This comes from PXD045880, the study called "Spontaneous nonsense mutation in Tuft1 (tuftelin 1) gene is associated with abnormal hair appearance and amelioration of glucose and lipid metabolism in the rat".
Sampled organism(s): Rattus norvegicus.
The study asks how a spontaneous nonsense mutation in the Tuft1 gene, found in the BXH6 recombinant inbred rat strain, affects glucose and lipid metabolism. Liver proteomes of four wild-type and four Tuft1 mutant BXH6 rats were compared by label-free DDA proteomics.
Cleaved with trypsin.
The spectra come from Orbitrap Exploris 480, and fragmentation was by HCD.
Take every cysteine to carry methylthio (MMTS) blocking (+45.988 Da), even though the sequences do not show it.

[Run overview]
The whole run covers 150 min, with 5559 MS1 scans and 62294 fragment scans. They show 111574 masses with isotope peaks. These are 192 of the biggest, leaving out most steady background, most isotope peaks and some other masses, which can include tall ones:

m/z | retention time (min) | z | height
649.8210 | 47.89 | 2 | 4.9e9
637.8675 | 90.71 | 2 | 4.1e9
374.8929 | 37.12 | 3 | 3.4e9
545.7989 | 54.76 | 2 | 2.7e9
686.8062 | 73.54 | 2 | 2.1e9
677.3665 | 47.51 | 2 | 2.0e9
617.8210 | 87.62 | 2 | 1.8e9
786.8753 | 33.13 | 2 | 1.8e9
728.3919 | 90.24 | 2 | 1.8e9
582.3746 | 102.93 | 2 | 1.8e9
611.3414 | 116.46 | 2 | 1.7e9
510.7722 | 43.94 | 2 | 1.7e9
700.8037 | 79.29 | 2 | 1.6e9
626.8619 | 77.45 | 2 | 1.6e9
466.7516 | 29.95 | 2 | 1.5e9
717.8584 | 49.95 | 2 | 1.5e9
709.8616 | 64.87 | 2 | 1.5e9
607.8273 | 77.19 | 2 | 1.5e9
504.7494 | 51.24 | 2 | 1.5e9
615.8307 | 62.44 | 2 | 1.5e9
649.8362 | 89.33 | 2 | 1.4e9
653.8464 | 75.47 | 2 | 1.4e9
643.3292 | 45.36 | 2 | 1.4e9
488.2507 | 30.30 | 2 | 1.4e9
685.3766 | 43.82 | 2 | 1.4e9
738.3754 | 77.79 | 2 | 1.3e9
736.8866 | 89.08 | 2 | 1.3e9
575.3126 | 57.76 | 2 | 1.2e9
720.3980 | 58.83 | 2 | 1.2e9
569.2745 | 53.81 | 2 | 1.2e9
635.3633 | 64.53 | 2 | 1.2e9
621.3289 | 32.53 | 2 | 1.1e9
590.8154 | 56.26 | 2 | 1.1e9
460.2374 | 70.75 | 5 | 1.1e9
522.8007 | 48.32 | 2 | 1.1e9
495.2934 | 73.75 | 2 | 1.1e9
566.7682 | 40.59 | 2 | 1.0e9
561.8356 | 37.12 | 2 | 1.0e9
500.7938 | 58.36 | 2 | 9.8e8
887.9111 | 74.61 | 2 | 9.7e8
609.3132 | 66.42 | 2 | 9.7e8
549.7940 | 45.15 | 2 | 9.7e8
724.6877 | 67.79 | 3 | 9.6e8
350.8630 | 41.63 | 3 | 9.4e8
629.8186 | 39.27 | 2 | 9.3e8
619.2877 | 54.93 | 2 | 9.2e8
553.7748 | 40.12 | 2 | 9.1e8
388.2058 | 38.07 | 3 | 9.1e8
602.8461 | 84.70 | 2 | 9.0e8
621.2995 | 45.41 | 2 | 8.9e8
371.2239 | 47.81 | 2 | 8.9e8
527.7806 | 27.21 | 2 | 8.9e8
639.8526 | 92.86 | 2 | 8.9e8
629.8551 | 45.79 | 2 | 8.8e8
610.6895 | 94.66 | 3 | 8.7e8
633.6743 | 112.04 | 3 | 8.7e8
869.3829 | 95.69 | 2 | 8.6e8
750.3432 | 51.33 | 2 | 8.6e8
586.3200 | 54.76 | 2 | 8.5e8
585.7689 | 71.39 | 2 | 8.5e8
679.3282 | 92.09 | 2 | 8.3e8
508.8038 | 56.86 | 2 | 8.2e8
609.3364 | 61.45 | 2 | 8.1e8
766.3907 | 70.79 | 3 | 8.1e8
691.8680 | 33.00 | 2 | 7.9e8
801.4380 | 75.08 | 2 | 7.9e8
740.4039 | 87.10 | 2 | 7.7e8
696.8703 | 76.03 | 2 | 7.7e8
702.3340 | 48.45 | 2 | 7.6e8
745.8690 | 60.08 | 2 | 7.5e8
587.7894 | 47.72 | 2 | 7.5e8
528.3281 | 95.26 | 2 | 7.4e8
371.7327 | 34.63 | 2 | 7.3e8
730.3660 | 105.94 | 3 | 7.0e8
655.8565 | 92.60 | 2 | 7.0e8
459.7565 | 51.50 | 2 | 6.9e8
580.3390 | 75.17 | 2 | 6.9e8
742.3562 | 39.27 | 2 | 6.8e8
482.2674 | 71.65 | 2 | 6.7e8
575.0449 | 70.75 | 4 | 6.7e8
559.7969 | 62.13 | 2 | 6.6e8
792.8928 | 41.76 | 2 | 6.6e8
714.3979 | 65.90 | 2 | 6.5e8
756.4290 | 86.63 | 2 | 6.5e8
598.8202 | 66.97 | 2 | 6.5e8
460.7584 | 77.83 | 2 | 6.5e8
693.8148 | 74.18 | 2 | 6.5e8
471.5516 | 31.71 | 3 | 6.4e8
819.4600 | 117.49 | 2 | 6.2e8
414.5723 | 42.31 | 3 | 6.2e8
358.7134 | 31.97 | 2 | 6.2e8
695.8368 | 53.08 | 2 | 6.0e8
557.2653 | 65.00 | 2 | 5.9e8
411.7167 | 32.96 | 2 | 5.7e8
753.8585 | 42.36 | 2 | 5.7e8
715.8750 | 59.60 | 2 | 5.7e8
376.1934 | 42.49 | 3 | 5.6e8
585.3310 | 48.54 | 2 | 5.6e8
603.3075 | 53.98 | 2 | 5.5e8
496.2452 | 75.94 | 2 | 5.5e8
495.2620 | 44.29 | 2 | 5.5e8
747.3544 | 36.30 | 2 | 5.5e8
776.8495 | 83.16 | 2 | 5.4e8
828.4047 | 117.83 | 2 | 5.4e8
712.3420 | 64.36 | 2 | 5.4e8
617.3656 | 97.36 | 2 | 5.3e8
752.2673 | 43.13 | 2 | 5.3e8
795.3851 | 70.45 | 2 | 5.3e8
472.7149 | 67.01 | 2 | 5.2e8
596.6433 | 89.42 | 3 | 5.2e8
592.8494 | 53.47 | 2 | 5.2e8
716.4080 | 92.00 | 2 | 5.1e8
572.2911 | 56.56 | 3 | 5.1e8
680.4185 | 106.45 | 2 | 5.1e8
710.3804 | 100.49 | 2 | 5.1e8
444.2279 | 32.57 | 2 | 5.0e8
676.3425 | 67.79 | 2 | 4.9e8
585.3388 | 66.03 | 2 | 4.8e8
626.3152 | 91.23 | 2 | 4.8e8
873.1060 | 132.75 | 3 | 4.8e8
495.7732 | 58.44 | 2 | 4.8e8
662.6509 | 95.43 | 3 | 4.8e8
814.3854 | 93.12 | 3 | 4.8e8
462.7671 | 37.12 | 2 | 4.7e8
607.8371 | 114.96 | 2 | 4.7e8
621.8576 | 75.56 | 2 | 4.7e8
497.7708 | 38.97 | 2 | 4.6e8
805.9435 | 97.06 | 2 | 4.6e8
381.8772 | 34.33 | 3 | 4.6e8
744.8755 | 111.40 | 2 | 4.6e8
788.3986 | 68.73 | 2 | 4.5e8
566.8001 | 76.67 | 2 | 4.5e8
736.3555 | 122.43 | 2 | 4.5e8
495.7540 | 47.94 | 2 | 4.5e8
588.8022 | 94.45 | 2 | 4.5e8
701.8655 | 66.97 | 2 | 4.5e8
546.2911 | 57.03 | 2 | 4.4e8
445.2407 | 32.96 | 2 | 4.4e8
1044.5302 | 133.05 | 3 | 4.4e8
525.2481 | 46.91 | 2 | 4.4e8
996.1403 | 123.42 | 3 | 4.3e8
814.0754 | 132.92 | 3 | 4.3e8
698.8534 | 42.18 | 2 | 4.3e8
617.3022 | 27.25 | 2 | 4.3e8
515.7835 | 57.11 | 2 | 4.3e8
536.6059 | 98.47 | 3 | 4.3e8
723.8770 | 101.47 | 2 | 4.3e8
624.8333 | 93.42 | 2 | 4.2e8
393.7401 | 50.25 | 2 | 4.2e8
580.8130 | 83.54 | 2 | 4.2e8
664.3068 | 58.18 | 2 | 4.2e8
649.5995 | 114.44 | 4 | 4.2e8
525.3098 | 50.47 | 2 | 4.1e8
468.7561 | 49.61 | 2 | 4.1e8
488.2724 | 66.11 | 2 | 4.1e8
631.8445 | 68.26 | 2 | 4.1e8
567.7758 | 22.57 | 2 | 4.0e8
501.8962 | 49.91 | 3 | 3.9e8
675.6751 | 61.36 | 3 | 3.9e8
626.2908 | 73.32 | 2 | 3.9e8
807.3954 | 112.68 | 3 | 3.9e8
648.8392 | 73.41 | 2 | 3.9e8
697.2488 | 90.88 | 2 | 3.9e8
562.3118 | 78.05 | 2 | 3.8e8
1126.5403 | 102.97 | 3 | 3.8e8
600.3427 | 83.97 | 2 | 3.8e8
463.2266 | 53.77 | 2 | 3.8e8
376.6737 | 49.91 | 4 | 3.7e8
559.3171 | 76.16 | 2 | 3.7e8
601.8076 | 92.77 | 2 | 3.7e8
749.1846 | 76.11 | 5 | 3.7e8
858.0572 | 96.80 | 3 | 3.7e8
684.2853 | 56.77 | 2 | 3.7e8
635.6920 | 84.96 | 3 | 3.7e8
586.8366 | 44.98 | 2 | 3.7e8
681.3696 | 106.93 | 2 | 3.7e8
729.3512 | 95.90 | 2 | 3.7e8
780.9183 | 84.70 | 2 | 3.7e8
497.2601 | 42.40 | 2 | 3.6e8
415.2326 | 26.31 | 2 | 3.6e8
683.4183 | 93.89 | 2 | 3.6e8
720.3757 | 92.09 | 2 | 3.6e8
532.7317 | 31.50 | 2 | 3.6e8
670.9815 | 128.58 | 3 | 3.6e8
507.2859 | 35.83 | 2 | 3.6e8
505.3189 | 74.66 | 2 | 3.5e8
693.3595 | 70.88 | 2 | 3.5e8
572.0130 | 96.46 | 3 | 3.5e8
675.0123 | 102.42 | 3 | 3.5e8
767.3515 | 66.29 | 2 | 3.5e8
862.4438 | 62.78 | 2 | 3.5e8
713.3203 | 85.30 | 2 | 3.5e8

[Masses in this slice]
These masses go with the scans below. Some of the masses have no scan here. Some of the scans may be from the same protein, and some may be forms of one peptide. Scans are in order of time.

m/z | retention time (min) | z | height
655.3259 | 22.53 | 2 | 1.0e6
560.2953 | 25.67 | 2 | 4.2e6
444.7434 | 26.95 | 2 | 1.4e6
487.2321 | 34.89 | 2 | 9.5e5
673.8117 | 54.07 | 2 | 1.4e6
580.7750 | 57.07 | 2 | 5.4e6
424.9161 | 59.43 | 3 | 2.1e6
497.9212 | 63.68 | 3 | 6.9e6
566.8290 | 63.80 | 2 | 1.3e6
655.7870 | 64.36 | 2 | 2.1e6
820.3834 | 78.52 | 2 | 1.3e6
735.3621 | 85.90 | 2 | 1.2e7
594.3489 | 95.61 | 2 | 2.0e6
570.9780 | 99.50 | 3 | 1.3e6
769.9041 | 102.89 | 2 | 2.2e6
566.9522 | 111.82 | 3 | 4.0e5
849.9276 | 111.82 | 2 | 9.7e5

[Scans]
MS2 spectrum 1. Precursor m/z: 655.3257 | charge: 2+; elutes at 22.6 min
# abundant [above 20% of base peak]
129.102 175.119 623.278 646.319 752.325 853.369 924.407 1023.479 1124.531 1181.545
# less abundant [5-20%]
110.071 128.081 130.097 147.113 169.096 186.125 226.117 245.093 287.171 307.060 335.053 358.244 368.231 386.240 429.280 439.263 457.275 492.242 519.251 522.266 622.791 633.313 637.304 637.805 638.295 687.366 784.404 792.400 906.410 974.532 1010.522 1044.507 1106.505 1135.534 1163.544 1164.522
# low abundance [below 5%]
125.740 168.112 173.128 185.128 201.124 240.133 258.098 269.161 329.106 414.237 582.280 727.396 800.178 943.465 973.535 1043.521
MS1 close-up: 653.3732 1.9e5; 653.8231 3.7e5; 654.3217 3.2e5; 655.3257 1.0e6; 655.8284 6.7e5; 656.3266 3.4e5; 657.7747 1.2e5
Sequences that fit:
  KGTVATEMSTER [0.99]
From: Apolipoprotein B-100 (Apob, Q7TMA5)
Peak labels: y1 (175.119), y4 (492.242), y5 (623.278), y6 (752.325), y7 (853.369), y8 (924.407), y9 (1023.479), y10 (1124.531), y11 (1181.545), b2 (186.125), b3 (287.171), b4 (386.240), b5 (457.275), b7 (687.366), b11 (1135.534), y10-H2O (1106.505), y11-H2O (1163.544), y11-NH3 (1164.522), b2-H2O (168.112), b2-NH3 (169.096), b3-H2O (269.161), b4-H2O (368.231), b5-H2O (439.263), a4 (358.244), a5 (429.280), precursor-H2O++ (646.319), TV-CO internal (173.128), TV internal (201.124)

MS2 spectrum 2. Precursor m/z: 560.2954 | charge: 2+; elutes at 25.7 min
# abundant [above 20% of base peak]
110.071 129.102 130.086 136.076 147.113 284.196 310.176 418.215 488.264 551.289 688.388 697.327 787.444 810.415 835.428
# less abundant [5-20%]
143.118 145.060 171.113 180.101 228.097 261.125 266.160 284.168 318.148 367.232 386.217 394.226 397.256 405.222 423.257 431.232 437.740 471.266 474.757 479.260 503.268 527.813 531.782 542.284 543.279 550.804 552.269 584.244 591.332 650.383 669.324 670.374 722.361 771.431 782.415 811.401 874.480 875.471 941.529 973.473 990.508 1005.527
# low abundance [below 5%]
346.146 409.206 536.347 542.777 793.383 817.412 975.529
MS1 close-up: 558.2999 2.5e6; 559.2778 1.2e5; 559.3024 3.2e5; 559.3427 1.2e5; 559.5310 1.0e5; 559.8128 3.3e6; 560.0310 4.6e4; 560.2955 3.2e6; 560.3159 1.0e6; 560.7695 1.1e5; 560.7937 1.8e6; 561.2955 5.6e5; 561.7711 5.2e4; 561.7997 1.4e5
Sequences that fit:
  GSTSHNLLYK [0.99]
From: Apolipoprotein B-100 (Apob, Q7TMA5)
Peak labels: y1 (147.113), y2 (310.176), y3 (423.257), y4 (536.347), y5 (650.383), y6 (787.444), y6++ (394.226), y7 (874.480), y7++ (437.740), y8 (975.529), y8++ (488.264), y9++ (531.782), b2 (145.060), b6 (584.244), b7 (697.327), b8 (810.415), b9 (973.473), y1-H2O (129.102), y1-NH3 (130.086), y8-H2O++ (479.260), b3-H2O (228.097), b8-NH3 (793.383), a8 (782.415), precursor-H2O++ (551.289), H immonium (110.071), Y immonium (136.076)
Further peaks fit a co-eluting peptide: IGIM[+15.9949]PGHIHK, 2+, precursor 559.81. Ions: b2 (171.113), b3 (284.196), y3 (397.256), b4 (431.232), y5 (591.332), y6 (688.388), b7 (722.361), y7 (835.428), y9 (1005.527)

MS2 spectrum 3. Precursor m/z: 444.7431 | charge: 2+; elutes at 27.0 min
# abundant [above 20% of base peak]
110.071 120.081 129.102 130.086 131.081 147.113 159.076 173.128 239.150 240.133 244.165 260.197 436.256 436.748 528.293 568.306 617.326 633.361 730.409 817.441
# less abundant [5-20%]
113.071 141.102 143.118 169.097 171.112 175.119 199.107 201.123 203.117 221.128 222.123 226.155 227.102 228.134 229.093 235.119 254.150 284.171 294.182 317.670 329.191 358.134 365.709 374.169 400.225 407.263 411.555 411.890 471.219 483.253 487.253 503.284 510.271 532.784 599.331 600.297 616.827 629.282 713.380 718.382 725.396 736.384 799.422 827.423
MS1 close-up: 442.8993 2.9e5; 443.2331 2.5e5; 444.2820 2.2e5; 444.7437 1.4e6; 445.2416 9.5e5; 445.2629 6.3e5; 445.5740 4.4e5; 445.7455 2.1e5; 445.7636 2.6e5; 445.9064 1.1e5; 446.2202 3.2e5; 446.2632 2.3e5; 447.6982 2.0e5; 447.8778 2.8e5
Sequences that fit:
  ASLNNEIK [0.99]
From: Apolipoprotein B-100 (Apob, Q7TMA5)
Peak labels: y1 (147.113), y2 (260.197), y4 (503.284), y5 (617.326), y6 (730.409), y6++ (365.709), y7 (817.441), b2 (159.076), y1-H2O (129.102), y1-NH3 (130.086), y5-NH3 (600.297), y6-NH3 (713.380), b3-H2O (254.150), a2 (131.081), a3 (244.165), SL-CO internal (173.128), SL internal (201.123), LN internal (228.134), NN internal (229.093), NNE internal (358.134), LNNE internal (471.219)

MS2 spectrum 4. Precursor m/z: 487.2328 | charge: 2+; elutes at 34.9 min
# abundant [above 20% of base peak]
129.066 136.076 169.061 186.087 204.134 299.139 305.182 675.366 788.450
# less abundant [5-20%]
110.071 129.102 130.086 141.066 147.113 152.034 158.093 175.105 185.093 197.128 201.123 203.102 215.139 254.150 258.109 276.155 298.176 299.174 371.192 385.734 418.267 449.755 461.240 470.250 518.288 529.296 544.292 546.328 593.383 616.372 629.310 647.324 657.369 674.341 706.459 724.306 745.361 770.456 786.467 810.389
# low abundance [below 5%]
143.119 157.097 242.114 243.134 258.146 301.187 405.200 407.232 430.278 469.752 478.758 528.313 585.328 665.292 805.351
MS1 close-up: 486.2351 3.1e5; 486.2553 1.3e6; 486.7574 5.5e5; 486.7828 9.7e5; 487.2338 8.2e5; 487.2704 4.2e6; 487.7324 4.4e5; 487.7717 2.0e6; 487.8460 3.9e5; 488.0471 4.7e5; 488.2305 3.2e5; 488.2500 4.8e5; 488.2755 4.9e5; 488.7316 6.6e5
Sequences that fit:
  YYEIEEK [0.99]
From: Apolipoprotein B-100 (Apob, Q7TMA5)
Peak labels: y1 (147.113), y2 (276.155), y3 (405.200), y5 (647.324), y6 (810.389), y1-H2O (129.102), y1-NH3 (130.086), y2-H2O (258.146), y5-H2O (629.310), a2 (299.139), Y immonium (136.076)

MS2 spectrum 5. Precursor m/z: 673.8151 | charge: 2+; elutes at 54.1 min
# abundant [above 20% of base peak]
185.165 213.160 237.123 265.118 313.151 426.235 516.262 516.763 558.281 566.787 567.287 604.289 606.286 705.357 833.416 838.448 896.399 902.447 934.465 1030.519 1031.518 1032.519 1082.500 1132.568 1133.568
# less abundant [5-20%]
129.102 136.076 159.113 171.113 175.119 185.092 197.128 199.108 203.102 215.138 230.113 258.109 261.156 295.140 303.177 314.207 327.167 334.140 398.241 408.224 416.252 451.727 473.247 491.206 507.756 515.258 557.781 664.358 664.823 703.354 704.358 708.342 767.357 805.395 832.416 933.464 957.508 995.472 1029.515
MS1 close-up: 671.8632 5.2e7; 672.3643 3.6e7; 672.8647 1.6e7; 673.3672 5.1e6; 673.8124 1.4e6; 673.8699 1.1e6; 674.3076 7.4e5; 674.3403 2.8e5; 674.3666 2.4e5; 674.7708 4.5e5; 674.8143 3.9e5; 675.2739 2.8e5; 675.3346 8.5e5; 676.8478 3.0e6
Sequences that fit:
  TYSVEYLDDNK [0.99]
From: Phosphatidylcholine-sterol acyltransferase (Lcat, P18424)
Peak labels: y2 (261.156), y4 (491.206), y5 (604.289), y6 (767.357), y7 (896.399), y8 (995.472), y9 (1082.500), b2 (265.118), y1-H2O (129.102), b3-H2O (334.140), a2 (237.123), Y immonium (136.076)

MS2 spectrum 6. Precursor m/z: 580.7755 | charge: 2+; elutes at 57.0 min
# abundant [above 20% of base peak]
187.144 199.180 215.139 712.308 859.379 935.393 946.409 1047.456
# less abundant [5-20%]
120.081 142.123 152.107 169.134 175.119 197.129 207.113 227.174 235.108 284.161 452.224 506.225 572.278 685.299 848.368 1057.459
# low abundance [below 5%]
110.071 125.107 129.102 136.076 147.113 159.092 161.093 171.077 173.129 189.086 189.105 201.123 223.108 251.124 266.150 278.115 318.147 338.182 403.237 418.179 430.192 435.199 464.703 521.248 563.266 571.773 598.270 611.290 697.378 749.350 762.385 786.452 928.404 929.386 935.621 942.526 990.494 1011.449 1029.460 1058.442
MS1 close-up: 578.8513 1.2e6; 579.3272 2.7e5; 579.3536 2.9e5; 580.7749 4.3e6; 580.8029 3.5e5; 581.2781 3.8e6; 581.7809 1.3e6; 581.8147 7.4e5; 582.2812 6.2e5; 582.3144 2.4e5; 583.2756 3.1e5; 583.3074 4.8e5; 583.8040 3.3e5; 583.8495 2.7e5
Sequences that fit:
  LTSFMENYR [0.99]
From: Apolipoprotein B-100 (Apob, Q7TMA5)
Peak labels: y1 (175.119), y2 (338.182), y3 (452.224), y5 (712.308), y6 (859.379), y6++ (430.192), y7 (946.409), y8 (1047.456), b2 (215.139), y3-NH3 (435.199), y7-H2O (928.404), y7-NH3 (929.386), y7-H2O++ (464.703), b2-H2O (197.129), b3-H2O (284.161), a2 (187.144), precursor-H2O++ (571.773), TS-CO internal (161.093), TS-H2O internal (171.077), TS internal (189.086), SF-CO internal (207.113), SF internal (235.108), NY internal (278.115), F immonium (120.081), Y immonium (136.076)

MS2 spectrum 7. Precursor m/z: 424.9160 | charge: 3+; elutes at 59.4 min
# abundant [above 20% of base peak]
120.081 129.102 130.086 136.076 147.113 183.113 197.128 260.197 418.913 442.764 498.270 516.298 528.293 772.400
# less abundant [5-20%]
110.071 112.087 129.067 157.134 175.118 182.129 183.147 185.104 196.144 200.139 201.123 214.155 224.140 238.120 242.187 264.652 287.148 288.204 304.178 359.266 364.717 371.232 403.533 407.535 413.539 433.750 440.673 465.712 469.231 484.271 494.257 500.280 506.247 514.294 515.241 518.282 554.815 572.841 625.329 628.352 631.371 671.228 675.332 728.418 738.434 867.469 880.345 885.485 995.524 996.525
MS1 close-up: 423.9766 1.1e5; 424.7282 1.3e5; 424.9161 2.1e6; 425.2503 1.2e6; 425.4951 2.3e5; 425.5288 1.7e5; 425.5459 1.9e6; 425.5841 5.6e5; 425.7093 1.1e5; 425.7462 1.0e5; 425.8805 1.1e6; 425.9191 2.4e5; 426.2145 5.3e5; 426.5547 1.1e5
Sequences that fit:
  QLFRPIEELK [0.99]
From: Nucleotide exchange factor SIL1 (Sil1, Q6P6S4)
Peak labels: y1 (147.113), y2 (260.197), y4 (518.282), y5 (631.371), y6 (728.418), y6++ (364.717), y7++ (442.764), y8++ (516.298), y9++ (572.841), y1-H2O (129.102), y1-NH3 (130.086), y2-H2O (242.187), y3-H2O (371.232), b2-H2O (224.140), b4-NH3 (528.293), b4-NH3++ (264.652), b6-NH3 (738.434), b7-NH3 (867.469), b7-H2O++ (433.750), b8-H2O (995.524), b8-H2O++ (498.270), b9-H2O++ (554.815), a2 (214.155), precursor-H2O+++ (418.913), FR internal (304.178), PIEE internal (469.231), R-NH3 immonium (112.087), F immonium (120.081)

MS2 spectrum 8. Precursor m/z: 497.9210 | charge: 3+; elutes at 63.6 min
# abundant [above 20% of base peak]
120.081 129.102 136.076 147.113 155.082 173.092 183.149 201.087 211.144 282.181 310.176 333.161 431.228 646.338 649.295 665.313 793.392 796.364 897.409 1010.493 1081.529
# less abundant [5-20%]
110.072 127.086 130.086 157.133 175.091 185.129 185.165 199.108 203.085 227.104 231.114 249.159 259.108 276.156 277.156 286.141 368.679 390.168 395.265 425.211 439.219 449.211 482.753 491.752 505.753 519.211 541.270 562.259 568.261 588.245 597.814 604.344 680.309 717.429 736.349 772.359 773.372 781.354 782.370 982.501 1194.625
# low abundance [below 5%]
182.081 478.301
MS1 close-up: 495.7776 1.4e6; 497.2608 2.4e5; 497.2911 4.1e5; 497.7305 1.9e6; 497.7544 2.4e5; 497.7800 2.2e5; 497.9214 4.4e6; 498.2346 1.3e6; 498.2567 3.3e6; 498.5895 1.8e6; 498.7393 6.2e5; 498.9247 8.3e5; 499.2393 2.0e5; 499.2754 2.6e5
Sequences that fit:
  AEPLALTFSHDYK [0.99]
From: Apolipoprotein B-100 (Apob, Q7TMA5)
Peak labels: y1 (147.113), y2 (310.176), y4 (562.259), y5 (649.295), y6 (796.364), y7 (897.409), y7++ (449.211), y8 (1010.493), y8++ (505.753), y9 (1081.529), y9++ (541.270), y10 (1194.625), y10++ (597.814), y11++ (646.338), y11+++ (431.228), b2 (201.087), y1-H2O (129.102), y1-NH3 (130.086), y6-NH3++ (390.168), a2 (173.092), LA-CO internal (157.133), PL-CO internal (183.149), LA internal (185.129), EP-CO internal (199.108), PL internal (211.144), EP internal (227.104), PLA internal (282.181), PLAL internal (395.265), H immonium (110.072), F immonium (120.081), Y immonium (136.076)

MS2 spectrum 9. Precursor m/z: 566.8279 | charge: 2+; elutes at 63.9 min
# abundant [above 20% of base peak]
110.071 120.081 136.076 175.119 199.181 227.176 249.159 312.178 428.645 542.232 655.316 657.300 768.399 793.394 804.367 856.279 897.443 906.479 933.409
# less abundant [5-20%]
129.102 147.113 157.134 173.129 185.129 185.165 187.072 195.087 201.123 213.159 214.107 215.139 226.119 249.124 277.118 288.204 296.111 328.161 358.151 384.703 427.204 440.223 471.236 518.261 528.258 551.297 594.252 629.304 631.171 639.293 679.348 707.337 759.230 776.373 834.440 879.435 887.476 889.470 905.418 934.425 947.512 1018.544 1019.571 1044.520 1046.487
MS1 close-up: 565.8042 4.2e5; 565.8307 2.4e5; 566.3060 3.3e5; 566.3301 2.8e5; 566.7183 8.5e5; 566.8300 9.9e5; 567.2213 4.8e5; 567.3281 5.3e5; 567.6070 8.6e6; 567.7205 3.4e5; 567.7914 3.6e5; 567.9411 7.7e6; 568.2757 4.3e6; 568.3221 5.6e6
Sequences that fit:
  LLLNGAQTFR [0.99]
From: Apolipoprotein B-100 (Apob, Q7TMA5)
Peak labels: y1 (175.119), y4 (551.297), y6 (679.348), y7 (793.394), y8 (906.479), y9 (1019.571), b2 (227.176), y7-NH3 (776.373), a2 (199.181), F immonium (120.081)

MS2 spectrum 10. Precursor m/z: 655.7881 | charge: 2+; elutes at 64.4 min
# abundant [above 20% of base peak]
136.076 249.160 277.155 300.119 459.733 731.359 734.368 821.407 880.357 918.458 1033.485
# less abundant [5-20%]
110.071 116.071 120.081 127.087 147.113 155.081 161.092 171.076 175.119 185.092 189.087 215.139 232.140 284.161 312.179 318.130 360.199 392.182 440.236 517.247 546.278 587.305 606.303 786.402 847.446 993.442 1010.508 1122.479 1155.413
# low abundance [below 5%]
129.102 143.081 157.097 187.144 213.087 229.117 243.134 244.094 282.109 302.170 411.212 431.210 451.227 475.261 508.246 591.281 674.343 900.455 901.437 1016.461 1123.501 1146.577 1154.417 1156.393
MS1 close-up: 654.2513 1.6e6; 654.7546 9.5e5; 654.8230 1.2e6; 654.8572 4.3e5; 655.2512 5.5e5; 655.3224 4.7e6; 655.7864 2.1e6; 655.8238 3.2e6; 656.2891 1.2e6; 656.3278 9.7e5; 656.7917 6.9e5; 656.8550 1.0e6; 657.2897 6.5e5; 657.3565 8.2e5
Sequences that fit:
  STELCGQWQGR [0.99]
From: Phosphatidylcholine-sterol acyltransferase (Lcat, P18424)
Peak labels: y1 (175.119), y2 (232.140), y3 (360.199), y4 (546.278), y5 (674.343), y6 (731.359), y7 (880.357), y8 (993.442), y9 (1122.479), b2 (189.087), b3 (318.130), b4 (431.210), b2-H2O (171.076), b3-H2O (300.119), a2 (161.092)
Further peaks fit a co-eluting peptide: YLDPSFFQHR, 2+, precursor 655.32. Ions: b2 (277.155), y2 (312.179), b3 (392.182), y3 (440.236), y4 (587.305), y6 (821.407), y7 (918.458), y8 (1033.485), y9 (1146.577)

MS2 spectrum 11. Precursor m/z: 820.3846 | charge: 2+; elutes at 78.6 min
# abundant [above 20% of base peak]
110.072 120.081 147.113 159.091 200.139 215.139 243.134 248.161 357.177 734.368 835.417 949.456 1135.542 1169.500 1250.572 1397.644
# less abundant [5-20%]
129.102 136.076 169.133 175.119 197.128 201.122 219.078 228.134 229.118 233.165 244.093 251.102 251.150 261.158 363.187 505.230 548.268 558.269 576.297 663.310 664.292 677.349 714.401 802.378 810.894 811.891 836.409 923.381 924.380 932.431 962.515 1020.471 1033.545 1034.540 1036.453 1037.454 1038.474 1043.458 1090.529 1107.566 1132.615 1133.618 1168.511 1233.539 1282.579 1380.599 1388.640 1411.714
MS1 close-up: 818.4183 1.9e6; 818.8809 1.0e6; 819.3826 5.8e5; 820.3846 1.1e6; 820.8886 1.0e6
Sequences that fit:
  IEFDWNTGTNVDTK [0.99]
From: Apolipoprotein B-100 (Apob, Q7TMA5)
Peak labels: y1 (147.113), y2 (248.161), y3 (363.187), y5 (576.297), y6 (677.349), y7 (734.368), y8 (835.417), y9 (949.456), y10 (1135.542), y11 (1250.572), y12 (1397.644), b2 (243.134), b4 (505.230), y1-H2O (129.102), y9-NH3 (932.431), y11-NH3 (1233.539), y12-NH3 (1380.599), a2 (215.139), F immonium (120.081), W immonium (159.091)

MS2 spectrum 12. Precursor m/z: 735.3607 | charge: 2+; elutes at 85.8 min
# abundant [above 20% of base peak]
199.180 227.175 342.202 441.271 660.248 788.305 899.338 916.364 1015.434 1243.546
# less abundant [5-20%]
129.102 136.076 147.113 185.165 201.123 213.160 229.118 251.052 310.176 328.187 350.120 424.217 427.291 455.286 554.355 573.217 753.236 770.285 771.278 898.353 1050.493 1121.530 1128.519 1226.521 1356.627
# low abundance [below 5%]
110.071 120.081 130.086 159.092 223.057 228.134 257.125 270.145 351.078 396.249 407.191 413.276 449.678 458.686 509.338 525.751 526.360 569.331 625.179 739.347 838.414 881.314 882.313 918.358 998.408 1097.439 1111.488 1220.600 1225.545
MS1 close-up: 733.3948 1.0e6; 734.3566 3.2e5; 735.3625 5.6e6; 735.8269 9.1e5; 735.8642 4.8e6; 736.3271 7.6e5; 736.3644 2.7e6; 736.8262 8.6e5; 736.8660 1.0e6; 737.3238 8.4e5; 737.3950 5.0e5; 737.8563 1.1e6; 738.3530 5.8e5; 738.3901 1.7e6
Sequences that fit:
  LLDLVQQSCNYK [0.99]
From: NHP2-like protein 1 (Snu13, P55770)
Peak labels: y1 (147.113), y2 (310.176), y3 (424.217), y4 (573.217), y5 (660.248), y6 (788.305), y7 (916.364), y7++ (458.686), y8 (1015.434), y9 (1128.519), y10 (1243.546), y11 (1356.627), b2 (227.175), b3 (342.202), b4 (455.286), b5 (554.355), y1-H2O (129.102), y1-NH3 (130.086), y3-NH3 (407.191), y6-NH3 (771.278), y7-H2O (898.353), y7-NH3 (899.338), y7-H2O++ (449.678), y8-NH3 (998.408), y9-NH3 (1111.488), y10-NH3 (1226.521), a2 (199.180), a4 (427.291), a5 (526.360), LV-CO internal (185.165), LD-CO internal (201.123), LV internal (213.160), VQ internal (228.134), LD internal (229.118), QQ internal (257.125), DLV internal (328.187), SCN internal (351.078), LDLV internal (441.271), Y immonium (136.076)
Further peaks fit a co-eluting peptide: TCVAPDVFAENMK, 2+, precursor 735.83. Ions: b2 (251.052), b3 (350.120), y6 (739.347), y7 (838.414), y9 (1050.493), y10 (1121.530), y11 (1220.600)

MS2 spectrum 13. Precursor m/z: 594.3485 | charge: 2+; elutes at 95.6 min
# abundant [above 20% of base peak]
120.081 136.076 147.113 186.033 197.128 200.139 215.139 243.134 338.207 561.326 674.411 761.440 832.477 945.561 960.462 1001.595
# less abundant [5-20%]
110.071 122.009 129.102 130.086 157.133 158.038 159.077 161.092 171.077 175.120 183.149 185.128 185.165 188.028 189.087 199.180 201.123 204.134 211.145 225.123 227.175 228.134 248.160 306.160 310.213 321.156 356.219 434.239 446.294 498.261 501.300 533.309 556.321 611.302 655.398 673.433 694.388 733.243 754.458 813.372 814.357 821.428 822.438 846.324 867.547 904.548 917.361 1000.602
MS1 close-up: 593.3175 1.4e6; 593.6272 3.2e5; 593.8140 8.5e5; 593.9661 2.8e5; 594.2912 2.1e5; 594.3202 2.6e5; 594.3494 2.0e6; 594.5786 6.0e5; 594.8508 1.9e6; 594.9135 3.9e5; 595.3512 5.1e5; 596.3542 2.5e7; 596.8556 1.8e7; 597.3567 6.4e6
Sequences that fit:
  ELLASIDSLVK [0.99]
From: Nucleotide exchange factor SIL1 (Sil1, Q6P6S4)
Peak labels: y1 (147.113), y4 (446.294), y5 (561.326), y6 (674.411), y7 (761.440), y8 (832.477), y9 (945.561), b2 (243.134), b3 (356.219), y1-H2O (129.102), y1-NH3 (130.086), b2-H2O (225.123), b3-H2O (338.207), a2 (215.139), LA-CO internal (157.133), AS internal (159.077), LA internal (185.128), LL-CO internal (199.180), SI internal (201.123), LL internal (227.175)

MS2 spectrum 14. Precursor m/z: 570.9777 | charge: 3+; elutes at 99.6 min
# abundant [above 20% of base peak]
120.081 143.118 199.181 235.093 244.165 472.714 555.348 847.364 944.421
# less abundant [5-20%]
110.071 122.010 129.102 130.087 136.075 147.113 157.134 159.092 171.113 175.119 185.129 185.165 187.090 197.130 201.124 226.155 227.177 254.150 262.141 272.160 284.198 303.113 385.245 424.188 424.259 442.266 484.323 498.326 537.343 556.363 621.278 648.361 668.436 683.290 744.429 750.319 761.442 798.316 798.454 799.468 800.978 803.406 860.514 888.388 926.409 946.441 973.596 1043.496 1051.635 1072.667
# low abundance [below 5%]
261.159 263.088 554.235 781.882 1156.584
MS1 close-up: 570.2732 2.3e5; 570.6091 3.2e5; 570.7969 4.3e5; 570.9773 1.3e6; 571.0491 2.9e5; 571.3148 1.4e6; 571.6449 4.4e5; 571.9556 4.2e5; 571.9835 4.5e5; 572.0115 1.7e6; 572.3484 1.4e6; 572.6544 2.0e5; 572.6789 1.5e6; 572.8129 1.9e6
Sequences that fit:
  GIISALLVPPETEEDK [0.99]
From: Apolipoprotein B-100 (Apob, Q7TMA5)
Peak labels: y1 (147.113), y2 (262.141), y5 (621.278), y6 (750.319), y7 (847.364), y7++ (424.188), y8 (944.421), y8++ (472.714), y9 (1043.496), y10 (1156.584), b2 (171.113), b3 (284.198), b5 (442.266), b6 (555.348), b7 (668.436), y1-H2O (129.102), y1-NH3 (130.087), y3-H2O++ (187.090), y8-H2O (926.409), b5-H2O (424.259), b6-H2O (537.343), a2 (143.118), AL-CO internal (157.134), AL internal (185.129), VP internal (197.130), II-CO internal (199.181), IS internal (201.124), II internal (227.177), ISA-H2O internal (254.150), ISA internal (272.160), IISA internal (385.245), PPETEE internal (683.290)

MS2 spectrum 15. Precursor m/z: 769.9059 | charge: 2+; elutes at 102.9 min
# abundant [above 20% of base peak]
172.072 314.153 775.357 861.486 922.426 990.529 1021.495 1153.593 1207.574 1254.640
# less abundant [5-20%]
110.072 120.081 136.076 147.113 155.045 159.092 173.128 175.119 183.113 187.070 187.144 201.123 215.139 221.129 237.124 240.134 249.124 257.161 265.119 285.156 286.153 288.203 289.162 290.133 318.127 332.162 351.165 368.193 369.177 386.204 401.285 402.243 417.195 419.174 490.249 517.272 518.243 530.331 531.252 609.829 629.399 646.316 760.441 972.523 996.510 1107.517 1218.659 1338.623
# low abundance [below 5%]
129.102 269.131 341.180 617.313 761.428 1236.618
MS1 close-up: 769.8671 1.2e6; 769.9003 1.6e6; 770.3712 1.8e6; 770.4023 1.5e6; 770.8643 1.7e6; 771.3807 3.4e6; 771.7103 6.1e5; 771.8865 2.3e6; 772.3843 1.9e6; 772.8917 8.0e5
Sequences that fit:
  GNITYETMVEILR [0.90]
From: Secernin 3 (Scrn3, A0A0G2K189)
Peak labels: y1 (175.119), y2 (288.203), y3 (401.285), y4 (530.331), y5 (629.399), y6 (760.441), y7 (861.486), y8 (990.529), y9 (1153.593), y10 (1254.640), b2 (172.072), b3 (285.156), b4 (386.204), y8-H2O (972.523), b2-NH3 (155.045), b4-H2O (368.193), b4-NH3 (369.177), b5-H2O (531.252), a3 (257.161), IT-CO internal (187.144), IT internal (215.139), TY-CO internal (237.124), TY internal (265.119), Y immonium (136.076)
Further peaks fit a co-eluting peptide: VTMWVFEEDIGGR, 2+, precursor 769.87. Ions: b2 (201.123), y3 (289.162), b3 (332.162), y4 (402.243), y5 (517.272), b4 (518.243), b5 (617.313), y6 (646.316), y7 (775.357), y8 (922.426), y9 (1021.495), y10 (1207.574), y11 (1338.623)

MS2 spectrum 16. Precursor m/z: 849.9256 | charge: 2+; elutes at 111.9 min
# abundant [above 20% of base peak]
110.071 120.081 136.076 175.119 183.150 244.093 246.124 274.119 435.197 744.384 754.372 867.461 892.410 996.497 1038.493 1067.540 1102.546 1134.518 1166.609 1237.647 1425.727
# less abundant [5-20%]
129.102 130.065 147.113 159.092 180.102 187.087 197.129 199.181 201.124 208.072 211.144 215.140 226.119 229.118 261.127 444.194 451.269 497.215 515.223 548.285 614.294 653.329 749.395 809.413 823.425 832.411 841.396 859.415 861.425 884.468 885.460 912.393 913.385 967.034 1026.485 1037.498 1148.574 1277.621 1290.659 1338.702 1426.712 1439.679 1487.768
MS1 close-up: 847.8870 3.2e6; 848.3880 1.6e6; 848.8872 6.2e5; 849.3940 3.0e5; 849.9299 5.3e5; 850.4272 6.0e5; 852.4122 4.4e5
Sequences that fit:
  SWSTAVAEITSDYLR [0.99]
From: Apolipoprotein B-100 (Apob, Q7TMA5)
Peak labels: y1 (175.119), y3 (451.269), y5 (653.329), y6 (754.372), y7 (867.461), y8 (996.497), y9 (1067.540), y10 (1166.609), y11 (1237.647), y12 (1338.702), y13 (1425.727), b2 (274.119), y4-H2O (548.285), b4-H2O (444.194), b5-H2O (515.223), b6-H2O (614.294), a2 (246.124), IT-H2O internal (197.129), IT internal (215.140), Y immonium (136.076), W immonium (159.092)

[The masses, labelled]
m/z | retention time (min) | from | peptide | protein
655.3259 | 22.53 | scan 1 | KGTVATEMSTER | Apob
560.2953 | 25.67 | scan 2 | GSTSHNLLYK | Apob
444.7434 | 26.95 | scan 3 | ASLNNEIK | Apob
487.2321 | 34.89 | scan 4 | YYEIEEK | Apob
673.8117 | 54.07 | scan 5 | TYSVEYLDDNK | Lcat
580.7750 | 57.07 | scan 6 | LTSFMENYR | Apob
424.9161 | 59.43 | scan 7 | QLFRPIEELK | Sil1
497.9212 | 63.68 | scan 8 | AEPLALTFSHDYK | Apob
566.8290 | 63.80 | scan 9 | LLLNGAQTFR | Apob
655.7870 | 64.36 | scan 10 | STELCGQWQGR | Lcat
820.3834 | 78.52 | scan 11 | IEFDWNTGTNVDTK | Apob
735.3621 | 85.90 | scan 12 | LLDLVQQSCNYK | Snu13
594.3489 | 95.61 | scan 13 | ELLASIDSLVK | Sil1
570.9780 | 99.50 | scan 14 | GIISALLVPPETEEDK | Apob
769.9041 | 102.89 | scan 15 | GNITYETMVEILR | Scrn3
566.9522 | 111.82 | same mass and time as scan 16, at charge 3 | SWSTAVAEITSDYLR | Apob
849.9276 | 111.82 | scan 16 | SWSTAVAEITSDYLR | Apob

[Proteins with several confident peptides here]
- Scans 1, 2, 3, 4, 6, 8, 9, 11, 14 and 16: 10 peptides of Apolipoprotein B-100 (Apob, Q7TMA5). These scans cover residues 146-161, 183-194, 786-795, 1162-1175, 1904-1926, 2109-2117, 2866-2873, 4308-4314 and 4387-4401 of its 4743 residues.
- Scans 5 and 10: 2 peptides of Phosphatidylcholine-sterol acyltransferase (Lcat, P18424). These scans cover residues 130-140 and 376-386 of its 440 residues.
- Scans 7 and 13: 2 peptides of Nucleotide exchange factor SIL1 (Sil1, Q6P6S4). These scans cover residues 163-172 and 452-462 of its 465 residues.